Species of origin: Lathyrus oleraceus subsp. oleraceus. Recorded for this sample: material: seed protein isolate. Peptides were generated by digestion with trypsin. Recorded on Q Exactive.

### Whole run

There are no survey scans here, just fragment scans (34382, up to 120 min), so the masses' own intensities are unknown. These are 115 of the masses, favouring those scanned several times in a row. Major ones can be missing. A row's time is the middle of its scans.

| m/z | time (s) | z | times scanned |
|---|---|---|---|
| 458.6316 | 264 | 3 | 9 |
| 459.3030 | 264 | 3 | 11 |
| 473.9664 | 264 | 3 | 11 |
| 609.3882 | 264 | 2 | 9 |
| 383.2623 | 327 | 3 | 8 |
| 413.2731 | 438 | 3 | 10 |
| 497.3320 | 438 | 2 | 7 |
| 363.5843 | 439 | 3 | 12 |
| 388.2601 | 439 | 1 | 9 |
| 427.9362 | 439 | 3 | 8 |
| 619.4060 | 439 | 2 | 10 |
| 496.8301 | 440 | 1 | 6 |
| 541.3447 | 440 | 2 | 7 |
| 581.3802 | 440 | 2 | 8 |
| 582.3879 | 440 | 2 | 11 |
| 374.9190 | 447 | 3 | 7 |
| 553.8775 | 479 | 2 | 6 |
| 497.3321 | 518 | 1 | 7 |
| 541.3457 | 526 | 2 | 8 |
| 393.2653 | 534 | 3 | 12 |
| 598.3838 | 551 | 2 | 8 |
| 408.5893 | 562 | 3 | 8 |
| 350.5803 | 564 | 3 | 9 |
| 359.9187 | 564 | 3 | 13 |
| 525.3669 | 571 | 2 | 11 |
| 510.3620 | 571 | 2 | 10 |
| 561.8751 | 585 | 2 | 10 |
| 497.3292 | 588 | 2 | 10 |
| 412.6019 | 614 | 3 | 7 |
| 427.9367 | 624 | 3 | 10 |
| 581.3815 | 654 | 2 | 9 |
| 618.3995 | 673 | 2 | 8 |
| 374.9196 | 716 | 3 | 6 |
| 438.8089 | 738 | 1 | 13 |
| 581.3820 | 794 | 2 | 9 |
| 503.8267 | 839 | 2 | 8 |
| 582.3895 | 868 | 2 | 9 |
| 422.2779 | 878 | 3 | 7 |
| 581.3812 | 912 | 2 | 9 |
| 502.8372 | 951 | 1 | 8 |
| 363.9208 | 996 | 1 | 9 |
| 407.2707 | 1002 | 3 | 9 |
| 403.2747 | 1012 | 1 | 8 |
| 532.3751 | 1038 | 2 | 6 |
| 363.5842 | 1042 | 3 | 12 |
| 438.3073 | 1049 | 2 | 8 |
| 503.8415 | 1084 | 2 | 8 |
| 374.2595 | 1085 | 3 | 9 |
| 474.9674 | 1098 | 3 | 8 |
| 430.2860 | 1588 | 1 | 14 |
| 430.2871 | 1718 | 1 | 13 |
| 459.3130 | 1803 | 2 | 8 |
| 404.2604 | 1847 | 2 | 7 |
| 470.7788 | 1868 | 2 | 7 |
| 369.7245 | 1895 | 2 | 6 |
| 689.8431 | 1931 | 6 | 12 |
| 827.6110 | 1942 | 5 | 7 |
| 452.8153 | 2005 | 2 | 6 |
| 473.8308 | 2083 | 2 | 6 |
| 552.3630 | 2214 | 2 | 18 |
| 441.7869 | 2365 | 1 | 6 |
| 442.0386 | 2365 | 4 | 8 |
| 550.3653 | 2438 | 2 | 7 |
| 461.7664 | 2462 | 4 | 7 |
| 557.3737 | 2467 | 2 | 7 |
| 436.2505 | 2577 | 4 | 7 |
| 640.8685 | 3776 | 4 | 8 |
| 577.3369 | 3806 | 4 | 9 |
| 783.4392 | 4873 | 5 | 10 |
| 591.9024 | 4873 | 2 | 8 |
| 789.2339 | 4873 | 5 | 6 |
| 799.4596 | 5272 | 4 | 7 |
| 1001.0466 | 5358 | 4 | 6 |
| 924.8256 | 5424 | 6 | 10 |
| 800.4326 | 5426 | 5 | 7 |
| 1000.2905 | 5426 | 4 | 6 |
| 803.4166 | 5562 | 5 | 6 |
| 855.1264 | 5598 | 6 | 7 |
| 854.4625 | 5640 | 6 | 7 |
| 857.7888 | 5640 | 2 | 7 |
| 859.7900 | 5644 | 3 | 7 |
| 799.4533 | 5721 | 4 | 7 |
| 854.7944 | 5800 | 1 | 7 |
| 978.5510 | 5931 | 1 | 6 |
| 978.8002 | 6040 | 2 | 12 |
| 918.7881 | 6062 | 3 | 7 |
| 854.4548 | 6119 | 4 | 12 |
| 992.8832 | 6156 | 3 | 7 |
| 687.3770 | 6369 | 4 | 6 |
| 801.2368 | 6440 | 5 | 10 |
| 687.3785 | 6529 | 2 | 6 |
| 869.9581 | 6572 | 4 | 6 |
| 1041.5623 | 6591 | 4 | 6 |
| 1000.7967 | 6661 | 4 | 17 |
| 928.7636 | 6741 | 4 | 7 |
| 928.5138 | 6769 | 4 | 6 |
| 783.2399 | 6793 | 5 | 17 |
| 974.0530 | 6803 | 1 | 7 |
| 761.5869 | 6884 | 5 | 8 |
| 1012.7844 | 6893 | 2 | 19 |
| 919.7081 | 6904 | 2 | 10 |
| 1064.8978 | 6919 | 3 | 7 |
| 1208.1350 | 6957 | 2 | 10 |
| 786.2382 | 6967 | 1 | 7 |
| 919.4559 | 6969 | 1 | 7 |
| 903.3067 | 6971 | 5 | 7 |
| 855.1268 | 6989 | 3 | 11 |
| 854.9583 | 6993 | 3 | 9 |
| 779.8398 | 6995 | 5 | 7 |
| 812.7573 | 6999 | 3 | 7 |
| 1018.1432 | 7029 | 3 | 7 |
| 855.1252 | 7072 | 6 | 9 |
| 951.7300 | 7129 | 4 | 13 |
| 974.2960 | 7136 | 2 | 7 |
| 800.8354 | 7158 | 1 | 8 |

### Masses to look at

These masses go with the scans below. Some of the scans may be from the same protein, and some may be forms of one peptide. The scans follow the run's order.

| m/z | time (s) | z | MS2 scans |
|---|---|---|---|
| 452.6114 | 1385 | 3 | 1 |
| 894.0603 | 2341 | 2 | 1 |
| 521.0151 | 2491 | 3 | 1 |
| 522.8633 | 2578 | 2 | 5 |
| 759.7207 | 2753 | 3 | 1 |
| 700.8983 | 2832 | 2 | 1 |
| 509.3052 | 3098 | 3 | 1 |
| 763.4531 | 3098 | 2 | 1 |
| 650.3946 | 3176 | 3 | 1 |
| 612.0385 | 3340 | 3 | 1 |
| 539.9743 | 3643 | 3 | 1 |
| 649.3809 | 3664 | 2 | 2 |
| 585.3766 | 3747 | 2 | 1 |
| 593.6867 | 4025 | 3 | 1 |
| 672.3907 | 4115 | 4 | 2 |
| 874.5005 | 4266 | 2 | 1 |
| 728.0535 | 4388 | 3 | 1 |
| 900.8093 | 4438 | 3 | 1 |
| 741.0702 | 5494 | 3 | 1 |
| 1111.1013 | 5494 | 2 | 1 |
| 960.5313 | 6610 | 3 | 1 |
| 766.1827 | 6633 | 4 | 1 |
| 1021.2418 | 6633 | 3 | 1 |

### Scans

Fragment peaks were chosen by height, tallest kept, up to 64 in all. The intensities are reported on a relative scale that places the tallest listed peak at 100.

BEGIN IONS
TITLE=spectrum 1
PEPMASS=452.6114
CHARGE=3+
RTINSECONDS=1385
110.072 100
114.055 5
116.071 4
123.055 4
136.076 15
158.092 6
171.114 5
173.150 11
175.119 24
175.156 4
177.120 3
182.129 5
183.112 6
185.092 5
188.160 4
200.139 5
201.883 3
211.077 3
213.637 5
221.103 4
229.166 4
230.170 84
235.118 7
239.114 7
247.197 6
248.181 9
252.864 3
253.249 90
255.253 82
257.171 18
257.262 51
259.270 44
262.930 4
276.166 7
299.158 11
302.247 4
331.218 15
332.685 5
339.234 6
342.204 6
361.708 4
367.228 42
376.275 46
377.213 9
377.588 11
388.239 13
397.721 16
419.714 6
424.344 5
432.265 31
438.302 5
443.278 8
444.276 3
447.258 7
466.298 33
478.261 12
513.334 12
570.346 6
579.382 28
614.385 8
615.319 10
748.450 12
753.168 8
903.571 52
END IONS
Interpreted peaks: 376.275 -> y_1 +K[TMT6plex]; 513.334 -> y_2 +H; 257.171 -> y_2²⁺; 614.385 -> y_3 +T; 367.228 -> b_1 +[TMT6plex]-H; 466.298 -> b_2 +V; 579.382 -> b_3 +L; 339.234 -> a_1; 438.302 -> a_2; 110.072 -> Imm-H; 136.076 -> Imm-Y; 230.170 -> whole tag
Rank 1: [TMT6plex]-HVLYTHK[TMT6plex] (confidence 0.95)

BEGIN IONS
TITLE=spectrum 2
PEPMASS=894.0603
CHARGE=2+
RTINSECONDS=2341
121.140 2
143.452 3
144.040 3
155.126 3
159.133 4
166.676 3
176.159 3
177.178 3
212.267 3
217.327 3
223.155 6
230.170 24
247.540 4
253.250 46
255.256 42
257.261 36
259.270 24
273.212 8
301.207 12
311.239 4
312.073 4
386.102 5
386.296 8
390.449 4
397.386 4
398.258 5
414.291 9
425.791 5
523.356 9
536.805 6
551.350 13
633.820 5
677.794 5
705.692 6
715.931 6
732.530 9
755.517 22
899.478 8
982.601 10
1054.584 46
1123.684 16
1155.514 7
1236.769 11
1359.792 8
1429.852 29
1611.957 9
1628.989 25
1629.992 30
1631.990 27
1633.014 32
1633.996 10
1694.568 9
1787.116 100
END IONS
Interpreted peaks: no assignments
Rank 1: unassigned

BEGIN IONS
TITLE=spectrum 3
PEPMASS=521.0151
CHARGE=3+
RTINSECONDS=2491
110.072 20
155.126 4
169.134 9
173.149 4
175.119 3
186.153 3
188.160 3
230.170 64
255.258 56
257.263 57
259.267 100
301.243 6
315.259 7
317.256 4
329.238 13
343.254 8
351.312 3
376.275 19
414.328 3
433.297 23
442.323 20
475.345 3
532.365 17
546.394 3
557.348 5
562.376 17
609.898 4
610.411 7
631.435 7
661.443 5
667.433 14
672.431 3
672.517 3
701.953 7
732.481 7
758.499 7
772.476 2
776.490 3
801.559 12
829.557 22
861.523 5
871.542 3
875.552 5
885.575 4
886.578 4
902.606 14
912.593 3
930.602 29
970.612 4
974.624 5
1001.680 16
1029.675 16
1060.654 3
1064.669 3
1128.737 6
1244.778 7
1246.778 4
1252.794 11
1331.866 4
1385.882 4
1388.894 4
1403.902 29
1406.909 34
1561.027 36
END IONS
Interpreted peaks: 376.275 -> y_1 +K[TMT6plex]; 433.297 -> y_2 +G; 532.365 -> y_3 +V; 631.435 -> y_4 +V; 732.481 -> y_5 +T; 861.523 -> y_6 +E; 609.898 -> y_7²⁺ +K[TMT6plex]; 343.254 -> b_1 +[TMT6plex]-I; 829.557 -> b_3 +K[TMT6plex]E; 930.602 -> b_4 +T; 1029.675 -> b_5 +V; 1128.737 -> b_6 +V; 912.593 -> b_4-H2O; 315.259 -> a_1; 672.517 -> a_2; 801.559 -> a_3; 902.606 -> a_4; 1001.680 -> a_5; 1561.027 -> prec; 230.170 -> whole tag
Rank 1: [TMT6plex]-IK[TMT6plex]ETVVGK[TMT6plex] (confidence 0.99)

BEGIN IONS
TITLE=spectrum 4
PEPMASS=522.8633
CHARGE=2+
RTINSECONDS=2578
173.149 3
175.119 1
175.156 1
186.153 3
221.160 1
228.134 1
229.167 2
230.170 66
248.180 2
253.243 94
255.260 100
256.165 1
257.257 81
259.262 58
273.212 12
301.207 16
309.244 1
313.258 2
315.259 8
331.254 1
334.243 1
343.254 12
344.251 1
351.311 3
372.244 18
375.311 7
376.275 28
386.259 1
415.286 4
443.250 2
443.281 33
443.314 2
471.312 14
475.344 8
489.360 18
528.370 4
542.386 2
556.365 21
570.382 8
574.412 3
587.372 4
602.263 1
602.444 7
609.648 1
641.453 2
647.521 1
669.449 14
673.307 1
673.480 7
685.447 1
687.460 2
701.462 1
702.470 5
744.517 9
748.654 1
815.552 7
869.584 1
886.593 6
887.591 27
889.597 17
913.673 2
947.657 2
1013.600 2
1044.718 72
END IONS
Interpreted peaks: no assignments
Rank 1: no peptide assigned

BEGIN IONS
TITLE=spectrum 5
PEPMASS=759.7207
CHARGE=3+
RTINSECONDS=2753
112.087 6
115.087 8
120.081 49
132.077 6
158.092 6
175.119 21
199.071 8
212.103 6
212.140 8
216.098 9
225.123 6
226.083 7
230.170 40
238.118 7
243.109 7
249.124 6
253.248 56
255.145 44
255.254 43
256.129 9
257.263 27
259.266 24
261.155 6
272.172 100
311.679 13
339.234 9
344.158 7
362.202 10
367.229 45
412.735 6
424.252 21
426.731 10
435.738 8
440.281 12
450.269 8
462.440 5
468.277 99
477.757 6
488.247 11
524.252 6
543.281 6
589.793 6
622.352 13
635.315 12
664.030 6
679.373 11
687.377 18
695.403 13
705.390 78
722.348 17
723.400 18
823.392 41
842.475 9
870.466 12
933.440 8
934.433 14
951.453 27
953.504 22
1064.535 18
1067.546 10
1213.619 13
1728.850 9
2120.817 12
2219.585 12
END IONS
Interpreted peaks: 175.119 -> y_1 +R; 272.172 -> y_2 +P; 488.247 -> y_4 +SE; 635.315 -> y_5 +F; 722.348 -> y_6 +S; 823.392 -> y_7 +T; 951.453 -> y_8 +Q; 1064.535 -> y_9 +L; 367.229 -> b_1 +[TMT6plex]-H; 468.277 -> b_2 +T; 622.352 -> b_4 +PG; 311.679 -> b_4²⁺; 723.400 -> b_5 +T; 362.202 -> b_5²⁺; 870.466 -> b_6 +F; 435.738 -> b_6²⁺; 543.281 -> b_8²⁺ +TN; 1213.619 -> b_9 +Q; 158.092 -> y_1-NH3; 255.145 -> y_2-NH3; 933.440 -> y_8-H2O; 934.433 -> y_8-NH3; 450.269 -> b_2-H2O; 705.390 -> b_5-H2O; 426.731 -> b_6-H2O²⁺; 953.504 -> b_7-H2O; 1067.546 -> b_8-H2O; 339.234 -> a_1; 440.281 -> a_2; 695.403 -> a_5; 842.475 -> a_6; 216.098 -> internal TN; 238.118 -> internal TPG-H2O; 243.109 -> internal NQ; 249.124 -> internal TF; 256.129 -> internal TPG; 344.158 -> internal TNQ; 112.087 -> Imm-R-NH3; 120.081 -> Imm-F; 230.170 -> whole tag
Rank 1: [TMT6plex]-HTPGTFTNQLQTSFSEPR (confidence 0.99)

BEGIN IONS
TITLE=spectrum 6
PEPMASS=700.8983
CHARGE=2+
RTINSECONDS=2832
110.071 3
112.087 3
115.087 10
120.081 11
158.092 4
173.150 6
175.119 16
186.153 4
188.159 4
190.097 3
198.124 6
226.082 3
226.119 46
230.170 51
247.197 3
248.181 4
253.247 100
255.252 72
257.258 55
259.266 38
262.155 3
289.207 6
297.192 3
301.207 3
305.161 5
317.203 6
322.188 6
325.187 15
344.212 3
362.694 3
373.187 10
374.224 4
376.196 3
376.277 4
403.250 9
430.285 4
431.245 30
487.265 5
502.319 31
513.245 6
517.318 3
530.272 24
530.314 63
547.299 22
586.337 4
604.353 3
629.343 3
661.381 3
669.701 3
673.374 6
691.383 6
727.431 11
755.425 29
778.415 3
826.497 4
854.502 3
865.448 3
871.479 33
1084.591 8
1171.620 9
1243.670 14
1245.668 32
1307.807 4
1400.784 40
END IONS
Interpreted peaks: 175.119 -> y_1 +R; 322.188 -> y_2 +F; 547.299 -> y_4 +PQ; 871.479 -> y_7 +PQV; 1084.591 -> y_10 +GGV; 317.203 -> b_1 +[TMT6plex]-S; 374.224 -> b_2 +G; 431.245 -> b_3 +G; 530.314 -> b_4 +V; 755.425 -> b_6 +PQ; 854.502 -> b_7 +V; 158.092 -> y_1-NH3; 305.161 -> y_2-NH3; 530.272 -> y_4-NH3; 629.343 -> y_5-NH3; 289.207 -> a_1; 403.250 -> a_3; 502.319 -> a_4; 727.431 -> a_6; 826.497 -> a_7; 1400.784 -> prec; 325.187 -> internal VPQ; 373.187 -> internal PQF; 112.087 -> Imm-R-NH3; 120.081 -> Imm-F; 230.170 -> whole tag
Rank 1: [TMT6plex]-SGGVPQVPQFR (confidence 0.99)

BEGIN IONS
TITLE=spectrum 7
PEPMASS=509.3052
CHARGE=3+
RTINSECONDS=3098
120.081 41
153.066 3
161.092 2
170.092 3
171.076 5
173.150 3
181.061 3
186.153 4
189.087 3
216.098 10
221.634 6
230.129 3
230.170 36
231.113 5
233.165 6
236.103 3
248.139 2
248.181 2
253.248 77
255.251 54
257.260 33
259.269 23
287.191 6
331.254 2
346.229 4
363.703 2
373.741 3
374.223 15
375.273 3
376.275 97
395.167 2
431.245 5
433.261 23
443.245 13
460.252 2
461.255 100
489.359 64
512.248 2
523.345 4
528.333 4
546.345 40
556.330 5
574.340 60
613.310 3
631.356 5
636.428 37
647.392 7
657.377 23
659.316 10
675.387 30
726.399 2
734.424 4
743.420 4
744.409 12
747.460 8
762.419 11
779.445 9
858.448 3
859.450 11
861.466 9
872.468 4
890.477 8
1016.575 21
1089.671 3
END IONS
Interpreted peaks: 376.275 -> y_1 +K[TMT6plex]; 489.359 -> y_2 +I; 636.428 -> y_3 +F; 287.191 -> b_1 +[TMT6plex]-G; 374.223 -> b_2 +S; 461.255 -> b_3 +S; 574.340 -> b_4 +I; 675.387 -> b_5 +T; 762.419 -> b_6 +S; 890.477 -> b_7 +Q; 747.460 -> y_4-NH3; 443.245 -> b_3-H2O; 556.330 -> b_4-H2O; 657.377 -> b_5-H2O; 744.409 -> b_6-H2O; 872.468 -> b_7-H2O; 346.229 -> a_2; 433.261 -> a_3; 546.345 -> a_4; 647.392 -> a_5; 734.424 -> a_6; 161.092 -> internal TS-CO; 171.076 -> internal TS-H2O; 189.087 -> internal TS; 216.098 -> internal SQ; 120.081 -> Imm-F; 230.170 -> whole tag
Rank 1: [TMT6plex]-GSSITSQFIK[TMT6plex] (confidence 0.99)

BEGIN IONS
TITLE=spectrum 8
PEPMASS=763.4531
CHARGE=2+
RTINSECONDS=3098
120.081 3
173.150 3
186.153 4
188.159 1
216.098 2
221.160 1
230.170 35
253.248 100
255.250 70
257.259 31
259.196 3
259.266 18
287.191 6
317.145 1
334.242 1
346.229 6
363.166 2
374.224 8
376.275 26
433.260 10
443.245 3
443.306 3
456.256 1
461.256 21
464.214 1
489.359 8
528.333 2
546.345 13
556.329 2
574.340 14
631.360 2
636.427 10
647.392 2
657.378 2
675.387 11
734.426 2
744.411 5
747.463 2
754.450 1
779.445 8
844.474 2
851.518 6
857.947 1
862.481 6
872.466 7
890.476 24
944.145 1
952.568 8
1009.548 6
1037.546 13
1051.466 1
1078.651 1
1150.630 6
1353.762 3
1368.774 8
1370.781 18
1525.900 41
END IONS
Same neutral mass as scan 7, at another charge and at about the same time. Shared peaks include that scan's b_2, b_3, b_4, b_5, b_7, y_1, y_2 and y_3.
Interpreted peaks: 376.275 -> y_1 +K[TMT6plex]; 489.359 -> y_2 +I; 636.427 -> y_3 +F; 851.518 -> y_5 +SQ; 952.568 -> y_6 +T; 287.191 -> b_1 +[TMT6plex]-G; 374.224 -> b_2 +S; 461.256 -> b_3 +S; 574.340 -> b_4 +I; 675.387 -> b_5 +T; 890.476 -> b_7 +SQ; 1037.546 -> b_8 +F; 1150.630 -> b_9 +I; 747.463 -> y_4-NH3; 443.245 -> b_3-H2O; 556.329 -> b_4-H2O; 657.378 -> b_5-H2O; 744.411 -> b_6-H2O; 872.466 -> b_7-H2O; 259.196 -> a_1; 346.229 -> a_2; 433.260 -> a_3; 546.345 -> a_4; 647.392 -> a_5; 862.481 -> a_7; 1009.548 -> a_8; 754.450 -> prec-H2O²⁺; 1525.900 -> prec; 317.145 -> internal TSQ; 363.166 -> internal SQF; 464.214 -> internal TSQF; 120.081 -> Imm-F; 230.170 -> whole tag
Rank 1: [TMT6plex]-GSSITSQFIK[TMT6plex] (confidence 0.99)

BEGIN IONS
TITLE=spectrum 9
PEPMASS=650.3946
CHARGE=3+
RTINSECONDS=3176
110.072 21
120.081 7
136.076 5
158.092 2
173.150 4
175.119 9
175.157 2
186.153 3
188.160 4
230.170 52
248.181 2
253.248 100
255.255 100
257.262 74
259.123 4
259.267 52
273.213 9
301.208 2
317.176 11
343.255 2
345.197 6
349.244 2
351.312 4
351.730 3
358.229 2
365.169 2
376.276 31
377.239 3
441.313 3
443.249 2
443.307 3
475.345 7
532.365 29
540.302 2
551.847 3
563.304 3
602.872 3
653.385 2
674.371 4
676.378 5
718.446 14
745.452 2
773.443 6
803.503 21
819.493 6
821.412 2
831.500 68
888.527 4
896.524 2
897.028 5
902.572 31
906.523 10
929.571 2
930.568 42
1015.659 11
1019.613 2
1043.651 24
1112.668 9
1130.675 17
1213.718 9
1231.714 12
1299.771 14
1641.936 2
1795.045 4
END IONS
Interpreted peaks: 376.276 -> y_1 +K[TMT6plex]; 475.345 -> y_2 +V; 532.365 -> y_3 +G; 718.446 -> y_4 +W; 819.493 -> y_5 +T; 906.523 -> y_6 +S; 1019.613 -> y_7 +I; 345.197 -> b_1 +[TMT6plex]-D; 351.730 -> b_2²⁺ +K[TMT6plex]; 831.500 -> b_3 +E; 930.568 -> b_4 +V; 1043.651 -> b_5 +I; 1130.675 -> b_6 +S; 1112.668 -> b_6-H2O; 1213.718 -> b_7-H2O; 803.503 -> a_3; 902.572 -> a_4; 1015.659 -> a_5; 230.170 -> whole tag
Rank 1: [TMT6plex]-DK[TMT6plex]EVISTWGVK[TMT6plex] (confidence 0.99)

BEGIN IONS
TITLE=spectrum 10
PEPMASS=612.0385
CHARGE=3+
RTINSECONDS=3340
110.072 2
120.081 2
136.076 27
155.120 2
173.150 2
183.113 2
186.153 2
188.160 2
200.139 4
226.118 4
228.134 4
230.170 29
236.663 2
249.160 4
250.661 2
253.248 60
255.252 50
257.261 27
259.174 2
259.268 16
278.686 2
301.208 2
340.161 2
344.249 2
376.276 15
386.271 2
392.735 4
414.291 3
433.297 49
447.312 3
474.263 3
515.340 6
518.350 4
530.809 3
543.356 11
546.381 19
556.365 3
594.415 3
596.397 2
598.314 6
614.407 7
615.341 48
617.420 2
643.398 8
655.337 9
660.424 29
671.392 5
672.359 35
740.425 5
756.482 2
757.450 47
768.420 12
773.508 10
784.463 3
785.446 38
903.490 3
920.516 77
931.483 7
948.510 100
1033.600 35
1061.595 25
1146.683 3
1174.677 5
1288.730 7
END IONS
Interpreted peaks: 376.276 -> y_1 +K[TMT6plex]; 433.297 -> y_2 +G; 546.381 -> y_3 +L; 660.424 -> y_4 +N; 773.508 -> y_5 +I; 386.271 -> b_1 +[TMT6plex]-R; 250.661 -> b_2²⁺ +N; 615.341 -> b_3 +D; 672.359 -> b_4 +G; 785.446 -> b_5 +I; 948.510 -> b_6 +Y; 1061.595 -> b_7 +I; 1174.677 -> b_8 +I; 1288.730 -> b_9 +N; 643.398 -> y_4-NH3; 756.482 -> y_5-NH3; 598.314 -> b_3-NH3; 655.337 -> b_4-NH3; 768.420 -> b_5-NH3; 931.483 -> b_6-NH3; 757.450 -> a_5; 920.516 -> a_6; 1033.600 -> a_7; 1146.683 -> a_8; 200.139 -> internal IN-CO; 228.134 -> internal IN; 136.076 -> Imm-Y; 230.170 -> whole tag
Rank 1: [TMT6plex]-RNDGIYIINLGK[TMT6plex] (confidence 0.99)

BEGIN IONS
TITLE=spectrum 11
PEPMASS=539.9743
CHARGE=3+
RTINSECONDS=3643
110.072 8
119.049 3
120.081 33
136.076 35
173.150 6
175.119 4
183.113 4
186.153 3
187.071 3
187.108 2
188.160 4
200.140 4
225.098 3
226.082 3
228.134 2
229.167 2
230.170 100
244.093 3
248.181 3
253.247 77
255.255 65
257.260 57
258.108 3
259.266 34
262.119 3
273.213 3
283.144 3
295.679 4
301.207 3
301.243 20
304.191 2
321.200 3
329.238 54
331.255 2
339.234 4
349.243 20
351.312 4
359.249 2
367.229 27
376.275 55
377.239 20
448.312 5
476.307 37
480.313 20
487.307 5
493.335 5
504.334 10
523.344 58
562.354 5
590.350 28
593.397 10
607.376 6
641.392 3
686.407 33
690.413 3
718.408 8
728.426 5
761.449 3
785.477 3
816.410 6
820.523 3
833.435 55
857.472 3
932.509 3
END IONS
Interpreted peaks: 376.275 -> y_1 +K[TMT6plex]; 523.344 -> y_2 +F; 686.407 -> y_3 +Y; 785.477 -> y_4 +V; 329.238 -> b_1 +[TMT6plex]-V; 476.307 -> b_2 +F; 590.350 -> b_3 +N; 718.408 -> b_4 +Q; 833.435 -> b_5 +D; 932.509 -> b_6 +V; 359.249 -> y_1-NH3; 816.410 -> b_5-NH3; 301.243 -> a_1; 448.312 -> a_2; 562.354 -> a_3; 690.413 -> a_4; 244.093 -> internal QD; 262.119 -> internal FN; 120.081 -> Imm-F; 136.076 -> Imm-Y; 230.170 -> whole tag
Rank 1: [TMT6plex]-VFNQDVYFK[TMT6plex] (confidence 0.99)

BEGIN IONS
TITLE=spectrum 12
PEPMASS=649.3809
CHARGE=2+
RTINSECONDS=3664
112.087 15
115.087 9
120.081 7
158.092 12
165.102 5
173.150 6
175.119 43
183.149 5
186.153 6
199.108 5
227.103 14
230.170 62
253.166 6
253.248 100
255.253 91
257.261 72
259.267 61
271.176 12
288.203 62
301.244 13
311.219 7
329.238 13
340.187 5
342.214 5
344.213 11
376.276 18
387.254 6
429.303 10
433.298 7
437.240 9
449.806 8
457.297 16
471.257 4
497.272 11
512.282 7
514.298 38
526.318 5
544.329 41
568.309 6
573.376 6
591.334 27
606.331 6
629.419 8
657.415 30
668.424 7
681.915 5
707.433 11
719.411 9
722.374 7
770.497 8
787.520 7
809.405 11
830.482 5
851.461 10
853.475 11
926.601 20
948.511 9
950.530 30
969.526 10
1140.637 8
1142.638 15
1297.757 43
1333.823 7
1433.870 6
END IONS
Interpreted peaks: 376.276 -> y_1 +K[TMT6plex]; 707.433 -> y_4 +MSI; 969.526 -> y_6 +FD; 329.238 -> b_1 +[TMT6plex]-V; 591.334 -> b_3 +FD; 722.374 -> b_4 +M; 809.405 -> b_5 +S; 301.244 -> a_1; 1297.757 -> prec; 120.081 -> Imm-F; 230.170 -> whole tag
Rank 1: [TMT6plex]-VFDMSIK[TMT6plex] (confidence 0.90)

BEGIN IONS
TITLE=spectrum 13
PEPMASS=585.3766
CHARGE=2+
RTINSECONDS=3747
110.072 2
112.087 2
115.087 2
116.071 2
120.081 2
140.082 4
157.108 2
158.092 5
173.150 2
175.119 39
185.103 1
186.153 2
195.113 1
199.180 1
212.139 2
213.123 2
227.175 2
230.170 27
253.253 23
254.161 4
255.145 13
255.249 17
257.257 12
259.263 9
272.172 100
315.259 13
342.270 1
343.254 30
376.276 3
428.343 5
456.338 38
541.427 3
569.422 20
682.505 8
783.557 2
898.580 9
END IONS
Interpreted peaks: 175.119 -> y_1 +R; 272.172 -> y_2 +P; 343.254 -> b_1 +[TMT6plex]-L; 456.338 -> b_2 +L; 569.422 -> b_3 +I; 682.505 -> b_4 +L; 783.557 -> b_5 +T; 898.580 -> b_6 +D; 157.108 -> y_1-H2O; 158.092 -> y_1-NH3; 254.161 -> y_2-H2O; 255.145 -> y_2-NH3; 315.259 -> a_1; 428.343 -> a_2; 541.427 -> a_3; 199.180 -> internal LI-CO; 227.175 -> internal LI; 112.087 -> Imm-R-NH3; 230.170 -> whole tag
Rank 1: [TMT6plex]-LLILTDPR (confidence 0.99)

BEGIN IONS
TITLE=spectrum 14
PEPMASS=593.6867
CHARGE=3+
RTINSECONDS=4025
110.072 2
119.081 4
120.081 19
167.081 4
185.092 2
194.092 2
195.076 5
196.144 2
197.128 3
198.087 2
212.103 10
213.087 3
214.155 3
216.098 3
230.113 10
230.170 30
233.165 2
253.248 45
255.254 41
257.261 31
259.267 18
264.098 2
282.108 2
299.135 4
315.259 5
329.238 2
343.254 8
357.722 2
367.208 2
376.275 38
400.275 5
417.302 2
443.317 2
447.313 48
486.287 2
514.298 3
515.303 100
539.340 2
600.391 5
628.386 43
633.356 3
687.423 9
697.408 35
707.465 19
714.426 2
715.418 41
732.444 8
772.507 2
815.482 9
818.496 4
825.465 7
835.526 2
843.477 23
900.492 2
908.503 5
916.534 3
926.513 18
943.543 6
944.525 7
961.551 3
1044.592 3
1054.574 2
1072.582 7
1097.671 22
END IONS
Interpreted peaks: 376.275 -> y_1 +K[TMT6plex]; 447.313 -> y_2 +A; 707.465 -> y_4 +IF; 835.526 -> y_5 +Q; 343.254 -> b_1 +[TMT6plex]-L; 400.275 -> b_2 +G; 515.303 -> b_3 +D; 628.386 -> b_4 +L; 715.418 -> b_5 +S; 843.477 -> b_6 +Q; 944.525 -> b_7 +T; 1072.582 -> b_8 +Q; 818.496 -> y_5-NH3; 697.408 -> b_5-H2O; 825.465 -> b_6-H2O; 926.513 -> b_7-H2O; 1054.574 -> b_8-H2O; 315.259 -> a_1; 600.391 -> a_4; 687.423 -> a_5; 815.482 -> a_6; 916.534 -> a_7; 1044.592 -> a_8; 198.087 -> internal SQ-H2O; 212.103 -> internal QT-H2O; 216.098 -> internal SQ; 230.113 -> internal QT; 120.081 -> Imm-F; 230.170 -> whole tag
Rank 1: [TMT6plex]-LGDLSQTQIFAK[TMT6plex] (confidence 0.99)

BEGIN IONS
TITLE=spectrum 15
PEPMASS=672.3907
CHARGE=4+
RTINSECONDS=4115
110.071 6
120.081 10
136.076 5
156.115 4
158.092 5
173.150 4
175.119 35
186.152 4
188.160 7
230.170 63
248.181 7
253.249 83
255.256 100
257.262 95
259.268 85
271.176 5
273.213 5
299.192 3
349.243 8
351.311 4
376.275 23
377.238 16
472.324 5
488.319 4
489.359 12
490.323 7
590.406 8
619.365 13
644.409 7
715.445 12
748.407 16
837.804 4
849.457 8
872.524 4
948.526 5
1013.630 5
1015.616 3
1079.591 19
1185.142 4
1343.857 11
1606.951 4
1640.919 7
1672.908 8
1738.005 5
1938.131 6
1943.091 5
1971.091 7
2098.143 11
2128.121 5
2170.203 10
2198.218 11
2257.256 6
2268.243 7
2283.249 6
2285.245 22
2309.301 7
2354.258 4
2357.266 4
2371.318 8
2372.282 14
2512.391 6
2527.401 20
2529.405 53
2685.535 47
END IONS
Interpreted peaks: no assignments
Rank 1: unknown

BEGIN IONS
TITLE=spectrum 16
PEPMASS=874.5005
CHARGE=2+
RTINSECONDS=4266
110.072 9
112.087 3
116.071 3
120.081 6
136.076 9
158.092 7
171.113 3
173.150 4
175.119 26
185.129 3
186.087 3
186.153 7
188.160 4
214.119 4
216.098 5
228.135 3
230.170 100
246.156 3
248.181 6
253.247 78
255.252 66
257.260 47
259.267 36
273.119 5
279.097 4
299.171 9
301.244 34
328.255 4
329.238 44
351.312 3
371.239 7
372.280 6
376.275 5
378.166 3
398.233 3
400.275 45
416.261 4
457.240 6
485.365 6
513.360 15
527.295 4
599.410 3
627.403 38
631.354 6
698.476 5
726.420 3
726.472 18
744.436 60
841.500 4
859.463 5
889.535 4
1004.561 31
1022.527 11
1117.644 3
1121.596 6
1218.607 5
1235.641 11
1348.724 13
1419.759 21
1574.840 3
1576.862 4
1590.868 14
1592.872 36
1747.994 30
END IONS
Interpreted peaks: 175.119 -> y_1 +R; 246.156 -> y_2 +A; 416.261 -> y_4 +GL; 631.354 -> y_6 +SQ; 744.436 -> y_7 +L; 859.463 -> y_8 +D; 1022.527 -> y_9 +Y; 1121.596 -> y_10 +V; 1235.641 -> y_11 +N; 1348.724 -> y_12 +L; 1419.759 -> y_13 +A; 329.238 -> b_1 +[TMT6plex]-V; 400.275 -> b_2 +A; 513.360 -> b_3 +L; 627.403 -> b_4 +N; 726.472 -> b_5 +V; 889.535 -> b_6 +Y; 1004.561 -> b_7 +D; 1117.644 -> b_8 +L; 158.092 -> y_1-NH3; 527.295 -> y_5-NH3; 726.420 -> y_7-H2O; 1218.607 -> y_11-NH3; 301.244 -> a_1; 372.280 -> a_2; 485.365 -> a_3; 599.410 -> a_4; 698.476 -> a_5; 1747.994 -> prec; 171.113 -> internal GL; 185.129 -> internal AL; 186.087 -> internal QG; 214.119 -> internal NV; 216.098 -> internal SQ; 228.135 -> internal LN; 273.119 -> internal SQG; 279.097 -> internal YD; 299.171 -> internal ALN; 378.166 -> internal VYD; 112.087 -> Imm-R-NH3; 136.076 -> Imm-Y; 230.170 -> whole tag
Rank 1: [TMT6plex]-VALNVYDLSQGLAR (confidence 0.99)

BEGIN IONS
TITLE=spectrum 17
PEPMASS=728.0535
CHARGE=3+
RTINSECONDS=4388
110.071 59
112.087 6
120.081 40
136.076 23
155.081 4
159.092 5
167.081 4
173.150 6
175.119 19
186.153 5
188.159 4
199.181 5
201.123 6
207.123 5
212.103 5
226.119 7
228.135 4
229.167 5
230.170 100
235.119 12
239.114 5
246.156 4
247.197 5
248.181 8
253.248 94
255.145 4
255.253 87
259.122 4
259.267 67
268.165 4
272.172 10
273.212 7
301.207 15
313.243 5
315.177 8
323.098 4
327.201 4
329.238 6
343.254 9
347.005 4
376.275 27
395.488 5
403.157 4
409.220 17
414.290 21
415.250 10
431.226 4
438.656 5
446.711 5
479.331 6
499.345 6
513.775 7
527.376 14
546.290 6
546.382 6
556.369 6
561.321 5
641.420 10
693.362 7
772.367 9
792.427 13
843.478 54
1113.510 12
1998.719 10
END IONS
Interpreted peaks: 175.119 -> y_1 +R; 246.156 -> y_2 +A; 409.220 -> y_3 +Y; 772.367 -> y_6 +TFD; 1113.510 -> y_9 +GFH; 301.207 -> b_1 +[TMT6plex]-A; 414.290 -> b_2 +L; 527.376 -> b_3 +L; 641.420 -> b_4 +N; 843.478 -> b_6 +SD; 273.212 -> a_1; 110.071 -> Imm-H; 112.087 -> Imm-R-NH3; 120.081 -> Imm-F; 136.076 -> Imm-Y; 230.170 -> whole tag
Rank 1: [TMT6plex]-ALLNSDIIGFHTFDYAR (confidence 0.50); [TMT6plex]-ALLNSDLIGFHTFDYAR (confidence 0.50)
These differ only by I and L, which have the same mass.

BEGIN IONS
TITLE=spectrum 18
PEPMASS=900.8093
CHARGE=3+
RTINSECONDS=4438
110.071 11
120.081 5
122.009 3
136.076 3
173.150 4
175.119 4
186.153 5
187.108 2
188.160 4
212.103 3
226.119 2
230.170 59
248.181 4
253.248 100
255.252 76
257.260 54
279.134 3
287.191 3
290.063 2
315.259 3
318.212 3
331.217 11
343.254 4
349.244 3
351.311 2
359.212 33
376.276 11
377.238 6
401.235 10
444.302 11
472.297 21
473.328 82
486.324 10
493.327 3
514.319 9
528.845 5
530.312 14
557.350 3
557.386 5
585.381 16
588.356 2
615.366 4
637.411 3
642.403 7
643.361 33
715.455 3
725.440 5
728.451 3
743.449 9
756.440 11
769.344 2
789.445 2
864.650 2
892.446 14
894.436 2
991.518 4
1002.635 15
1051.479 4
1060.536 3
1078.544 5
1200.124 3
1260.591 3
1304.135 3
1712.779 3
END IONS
Interpreted peaks: 376.276 -> y_1 +K[+229.1629]; 473.328 -> y_2 +P; 588.356 -> y_3 +D; 1002.635 -> y_5 +GK[+229.1629]; 359.212 -> b_1 +[+229.1629]-E; 472.297 -> b_2 +I; 585.381 -> b_3 +L; 642.403 -> b_4 +G; 743.449 -> b_5 +T; 892.446 -> b_6 +C[+45.9877]; 991.518 -> b_7 +V; 1078.544 -> b_8 +S; 725.440 -> b_5-H2O; 1060.536 -> b_8-H2O; 331.217 -> a_1; 444.302 -> a_2; 557.386 -> a_3; 715.455 -> a_5; 530.312 -> internal DGK[+229.1629]; 230.170 -> whole tag
Rank 1: [+229.1629]-EILGTC[+45.9877]VSVGC[+45.9877]TVDGK[+229.1629]DPK[+229.1629] (confidence 0.90)

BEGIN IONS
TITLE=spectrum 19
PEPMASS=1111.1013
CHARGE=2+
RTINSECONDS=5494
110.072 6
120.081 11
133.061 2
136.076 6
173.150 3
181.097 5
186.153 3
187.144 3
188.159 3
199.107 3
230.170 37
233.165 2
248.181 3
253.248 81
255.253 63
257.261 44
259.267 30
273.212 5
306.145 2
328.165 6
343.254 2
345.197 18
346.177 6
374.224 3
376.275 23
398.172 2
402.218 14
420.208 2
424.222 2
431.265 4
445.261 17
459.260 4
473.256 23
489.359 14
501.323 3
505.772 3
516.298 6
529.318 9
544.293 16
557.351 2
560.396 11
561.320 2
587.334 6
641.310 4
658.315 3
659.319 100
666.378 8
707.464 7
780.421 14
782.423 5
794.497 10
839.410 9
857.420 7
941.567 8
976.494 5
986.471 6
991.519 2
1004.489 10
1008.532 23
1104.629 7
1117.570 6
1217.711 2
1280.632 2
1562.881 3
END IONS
Interpreted peaks: 376.275 -> y_1 +K[TMT6plex]; 489.359 -> y_2 +L; 560.396 -> y_3 +A; 707.464 -> y_4 +F; 794.497 -> y_5 +S; 941.567 -> y_6 +F; 1104.629 -> y_7 +Y; 1217.711 -> y_8 +L; 1562.881 -> y_11 +PTF; 345.197 -> b_1 +[TMT6plex]-D; 402.218 -> b_2 +G; 473.256 -> b_3 +A; 544.293 -> b_4 +A; 659.319 -> b_5 +D; 857.420 -> b_7 +PT; 1004.489 -> b_8 +F; 1117.570 -> b_9 +L; 1280.632 -> b_10 +Y; 641.310 -> b_5-H2O; 839.410 -> b_7-H2O; 986.471 -> b_8-H2O; 374.224 -> a_2; 445.261 -> a_3; 516.298 -> a_4; 976.494 -> a_8; 181.097 -> internal PT-H2O; 199.107 -> internal PT; 306.145 -> internal SFA; 328.165 -> internal PTF-H2O; 346.177 -> internal PTF; 398.172 -> internal YFS; 424.222 -> internal FLY; 459.260 -> internal PTFL; 120.081 -> Imm-F; 136.076 -> Imm-Y; 230.170 -> whole tag
Rank 1: [TMT6plex]-DGAADPTFLYFSFALK[TMT6plex] (confidence 0.99)

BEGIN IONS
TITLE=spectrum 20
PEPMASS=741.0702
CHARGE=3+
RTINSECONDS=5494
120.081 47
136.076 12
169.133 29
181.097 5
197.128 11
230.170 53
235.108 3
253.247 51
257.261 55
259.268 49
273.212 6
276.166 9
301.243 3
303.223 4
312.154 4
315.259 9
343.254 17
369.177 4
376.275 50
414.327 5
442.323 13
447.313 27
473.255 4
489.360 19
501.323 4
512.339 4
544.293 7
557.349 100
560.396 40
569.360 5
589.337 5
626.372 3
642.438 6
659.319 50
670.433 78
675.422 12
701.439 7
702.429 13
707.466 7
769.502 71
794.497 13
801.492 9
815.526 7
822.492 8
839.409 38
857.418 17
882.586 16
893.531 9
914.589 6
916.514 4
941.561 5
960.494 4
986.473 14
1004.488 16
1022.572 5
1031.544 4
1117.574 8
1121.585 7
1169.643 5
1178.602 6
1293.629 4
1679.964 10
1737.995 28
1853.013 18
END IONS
The same neutral mass as scan 19, at another charge and at about the same time. Shared peaks include that scan's b_8, b_9, y_1, y_2, y_3, y_4, y_5 and y_6.
Interpreted peaks: 376.275 -> y_1 +K[TMT6plex]; 489.360 -> y_2 +L; 560.396 -> y_3 +A; 707.466 -> y_4 +F; 794.497 -> y_5 +S; 941.561 -> y_6 +F; 473.255 -> b_3 +[TMT6plex]-DGA; 544.293 -> b_4 +A; 659.319 -> b_5 +D; 857.418 -> b_7 +PT; 1004.488 -> b_8 +F; 1117.574 -> b_9 +L; 839.409 -> b_7-H2O; 986.473 -> b_8-H2O; 120.081 -> Imm-F; 136.076 -> Imm-Y; 230.170 -> whole tag
Rank 1: [TMT6plex]-DGAADPTFLYFSFALK[TMT6plex] (confidence 0.99)

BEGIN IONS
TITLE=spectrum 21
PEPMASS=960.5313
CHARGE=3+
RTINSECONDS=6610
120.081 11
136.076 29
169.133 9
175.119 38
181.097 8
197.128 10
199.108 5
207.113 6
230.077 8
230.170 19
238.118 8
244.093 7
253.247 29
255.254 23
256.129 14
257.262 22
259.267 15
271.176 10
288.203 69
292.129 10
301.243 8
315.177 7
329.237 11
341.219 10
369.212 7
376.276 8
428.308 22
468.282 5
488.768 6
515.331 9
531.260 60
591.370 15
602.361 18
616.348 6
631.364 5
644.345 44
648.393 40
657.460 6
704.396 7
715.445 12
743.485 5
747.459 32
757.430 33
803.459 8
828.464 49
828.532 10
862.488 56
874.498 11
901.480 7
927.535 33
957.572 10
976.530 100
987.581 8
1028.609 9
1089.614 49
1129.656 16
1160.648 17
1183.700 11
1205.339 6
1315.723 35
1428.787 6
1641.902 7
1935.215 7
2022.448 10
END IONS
Interpreted peaks: 175.119 -> y_1 +R; 288.203 -> y_2 +L; 515.331 -> y_5 +GGI; 602.361 -> y_6 +S; 715.445 -> y_7 +L; 828.532 -> y_8 +I; 957.572 -> y_9 +E; 1028.609 -> y_10 +A; 1129.656 -> y_11 +T; 1315.723 -> y_13 +GE; 329.237 -> b_1 +[TMT6plex]-V; 428.308 -> b_2 +V; 591.370 -> b_3 +Y; 648.393 -> b_4 +G; 747.459 -> b_5 +V; 862.488 -> b_6 +D; 976.530 -> b_7 +N; 1089.614 -> b_8 +I; 1160.648 -> b_9 +A; 271.176 -> y_2-NH3; 301.243 -> a_1; 230.077 -> internal DN; 292.129 -> internal YQ; 341.219 -> internal GGIL; 136.076 -> Imm-Y; 230.170 -> whole tag
Rank 1: [TMT6plex]-VVYGVDNIAYQIGETAEILSGGILR (confidence 0.99)

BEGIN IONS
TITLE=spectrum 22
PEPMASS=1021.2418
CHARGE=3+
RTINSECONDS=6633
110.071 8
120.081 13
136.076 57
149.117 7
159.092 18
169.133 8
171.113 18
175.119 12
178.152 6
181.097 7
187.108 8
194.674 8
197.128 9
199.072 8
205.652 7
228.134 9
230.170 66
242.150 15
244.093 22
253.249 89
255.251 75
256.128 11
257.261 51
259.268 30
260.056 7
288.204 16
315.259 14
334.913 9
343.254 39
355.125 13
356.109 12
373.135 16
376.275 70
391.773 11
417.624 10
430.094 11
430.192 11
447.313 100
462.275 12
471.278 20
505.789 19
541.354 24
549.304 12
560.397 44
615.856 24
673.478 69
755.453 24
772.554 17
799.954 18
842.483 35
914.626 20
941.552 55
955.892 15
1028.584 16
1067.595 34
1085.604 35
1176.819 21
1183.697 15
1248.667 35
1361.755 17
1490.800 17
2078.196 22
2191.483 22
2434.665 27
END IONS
Interpreted peaks: 376.275 -> y_1 +K[TMT6plex]; 447.313 -> y_2 +A; 560.397 -> y_3 +I; 673.478 -> y_4 +L; 772.554 -> y_5 +V; 914.626 -> y_7 +AA; 343.254 -> b_1 +[TMT6plex]-L; 541.354 -> b_3 +PT; 755.453 -> b_5 +VD; 842.483 -> b_6 +S; 941.552 -> b_7 +V; 1028.584 -> b_8 +S; 1085.604 -> b_9 +G; 1248.667 -> b_10 +Y; 1361.755 -> b_11 +L; 1490.800 -> b_12 +E; 1067.595 -> b_9-H2O; 315.259 -> a_1; 171.113 -> internal VA; 187.108 -> internal SV; 228.134 -> internal VQ; 242.150 -> internal VAA; 244.093 -> internal QD; 355.125 -> internal QDE-H2O; 373.135 -> internal QDE; 430.192 -> internal SVQD; 136.076 -> Imm-Y; 230.170 -> whole tag
Rank 1: [TMT6plex]-LPTVDSVSGYLESVQDEVAAVLIAK[TMT6plex] (confidence 0.99)

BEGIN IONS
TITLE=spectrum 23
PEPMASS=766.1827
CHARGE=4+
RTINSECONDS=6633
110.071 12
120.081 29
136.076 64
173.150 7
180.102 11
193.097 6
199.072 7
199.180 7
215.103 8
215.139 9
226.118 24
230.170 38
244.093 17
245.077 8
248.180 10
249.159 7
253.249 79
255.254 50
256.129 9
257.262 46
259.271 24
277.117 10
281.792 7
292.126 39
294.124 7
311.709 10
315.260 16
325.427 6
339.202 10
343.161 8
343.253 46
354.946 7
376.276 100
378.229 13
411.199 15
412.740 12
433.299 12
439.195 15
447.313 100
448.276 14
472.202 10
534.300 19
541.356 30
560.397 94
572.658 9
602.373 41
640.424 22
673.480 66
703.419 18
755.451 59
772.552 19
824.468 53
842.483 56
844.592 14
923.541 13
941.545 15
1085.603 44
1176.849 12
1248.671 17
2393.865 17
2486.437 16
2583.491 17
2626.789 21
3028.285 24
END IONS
Same neutral mass as scan 22, at another charge and at about the same time. Shared peaks include that scan's b_7, b_9, b_10, y_1, y_2, y_3, y_4 and y_5.
Interpreted peaks: 376.276 -> y_1 +K[TMT6plex]; 447.313 -> y_2 +A; 560.397 -> y_3 +I; 673.480 -> y_4 +L; 772.552 -> y_5 +V; 343.253 -> b_1 +[TMT6plex]-L; 541.356 -> b_3 +PT; 640.424 -> b_4 +V; 755.451 -> b_5 +D; 842.483 -> b_6 +S; 941.545 -> b_7 +V; 1085.603 -> b_9 +SG; 1248.671 -> b_10 +Y; 824.468 -> b_6-H2O; 923.541 -> b_7-H2O; 315.260 -> a_1; 215.103 -> internal VD; 244.093 -> internal QD; 245.077 -> internal DE; 343.161 -> internal VQD; 472.202 -> internal VQDE; 136.076 -> Imm-Y; 230.170 -> whole tag
Rank 1: [TMT6plex]-LPTVDSVSGYLESVQDEVAAVLIAK[TMT6plex] (confidence 0.99)

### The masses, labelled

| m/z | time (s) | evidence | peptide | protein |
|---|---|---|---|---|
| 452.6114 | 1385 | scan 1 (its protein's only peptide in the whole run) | [TMT6plex]-HVLYTHK[TMT6plex] | Transmembrane 9 superfamily member (A0A9D5BRF1) (rests on one peptide) |
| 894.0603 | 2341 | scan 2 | unlabelled | - |
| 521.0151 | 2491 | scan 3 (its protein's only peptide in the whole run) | [TMT6plex]-IK[TMT6plex]ETVVGK[TMT6plex] | Uncharacterized protein (A0A9D5BQR4) (rests on one peptide) |
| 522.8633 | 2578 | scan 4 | unlabelled | - |
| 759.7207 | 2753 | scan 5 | [TMT6plex]-HTPGTFTNQLQTSFSEPR | Small ribosomal subunit protein uS2 (A0A9D4XPP7) |
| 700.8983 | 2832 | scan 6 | [TMT6plex]-SGGVPQVPQFR | PPPDE domain-containing protein (A0A9D5B4J1) |
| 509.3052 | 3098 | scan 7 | [TMT6plex]-GSSITSQFIK[TMT6plex] | ATP synthase subunit O, mitochondrial (A0A9D5AKD5) |
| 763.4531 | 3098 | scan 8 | [TMT6plex]-GSSITSQFIK[TMT6plex] | ATP synthase subunit O, mitochondrial (A0A9D5AKD5) |
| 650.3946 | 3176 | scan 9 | [TMT6plex]-DK[TMT6plex]EVISTWGVK[TMT6plex] | Pyruvate kinase (A0A9D4W506) |
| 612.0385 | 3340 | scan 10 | [TMT6plex]-RNDGIYIINLGK[TMT6plex] | Small ribosomal subunit protein uS2 (A0A9D4XPP7) |
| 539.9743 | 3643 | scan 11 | [TMT6plex]-VFNQDVYFK[TMT6plex] | Pyruvate kinase (A0A9D4W506) |
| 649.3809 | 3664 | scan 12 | [TMT6plex]-VFDMSIK[TMT6plex] | ATP synthase subunit O, mitochondrial (A0A9D5AKD5) |
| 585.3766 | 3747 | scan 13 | [TMT6plex]-LLILTDPR | Small ribosomal subunit protein uS2 (A0A9D4XPP7) |
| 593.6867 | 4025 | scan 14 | [TMT6plex]-LGDLSQTQIFAK[TMT6plex] | Pyruvate kinase (A0A9D4W506) |
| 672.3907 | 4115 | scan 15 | unlabelled | - |
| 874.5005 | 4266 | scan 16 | [TMT6plex]-VALNVYDLSQGLAR | PPPDE domain-containing protein (A0A9D5B4J1) |
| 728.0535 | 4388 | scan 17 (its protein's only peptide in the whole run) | [TMT6plex]-ALLNSDIIGFHTFDYAR (I or L uncertain) | alpha,alpha-trehalose-phosphate synthase (UDP-forming) (A0A9D4ZWZ6) (rests on one peptide) |
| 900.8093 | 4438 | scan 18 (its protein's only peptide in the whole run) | [+229.1629]-EILGTC[+45.9877]VSVGC[+45.9877]TVDGK[+229.1629]DPK[+229.1629] | 60S ribosomal protein L12-3 (A0A9D4VX85) (rests on one peptide) |
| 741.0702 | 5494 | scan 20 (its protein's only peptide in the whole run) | [TMT6plex]-DGAADPTFLYFSFALK[TMT6plex] | TCTP (rests on one peptide) |
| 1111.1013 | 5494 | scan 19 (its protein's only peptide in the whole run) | [TMT6plex]-DGAADPTFLYFSFALK[TMT6plex] | TCTP (rests on one peptide) |
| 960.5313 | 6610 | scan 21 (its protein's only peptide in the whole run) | [TMT6plex]-VVYGVDNIAYQIGETAEILSGGILR | Fe2OG dioxygenase domain-containing protein (A0A9D4VSI3) (rests on one peptide) |
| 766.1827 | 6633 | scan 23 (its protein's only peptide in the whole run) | [TMT6plex]-LPTVDSVSGYLESVQDEVAAVLIAK[TMT6plex] | Protein transport protein SEC23 (A0A9D4XQC0) (rests on one peptide) |
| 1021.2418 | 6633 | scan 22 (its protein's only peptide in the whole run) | [TMT6plex]-LPTVDSVSGYLESVQDEVAAVLIAK[TMT6plex] | Protein transport protein SEC23 (A0A9D4XQC0) (rests on one peptide) |

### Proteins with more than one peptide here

- Scans 5, 10 and 13: 3 peptides of Small ribosomal subunit protein uS2 (KIW84_031094, A0A9D4XPP7). These scans cover residues 46-57 and 107-132 of its 301 residues.
- Scans 6 and 16: 2 peptides of PPPDE domain-containing protein (KIW84_034560, A0A9D5B4J1). These scans cover residues 8-21 and 154-164 of its 278 residues.
- Scans 7, 8 and 12: 2 peptides of ATP synthase subunit O, mitochondrial (KIW84_055786, A0A9D5AKD5). These scans cover residues 97-106 and 220-226 of its 244 residues.
- Scans 9, 11 and 14: 3 peptides of Pyruvate kinase (KIW84_062138, A0A9D4W506). These scans cover residues 208-218, 245-256 and 373-381 of its 527 residues.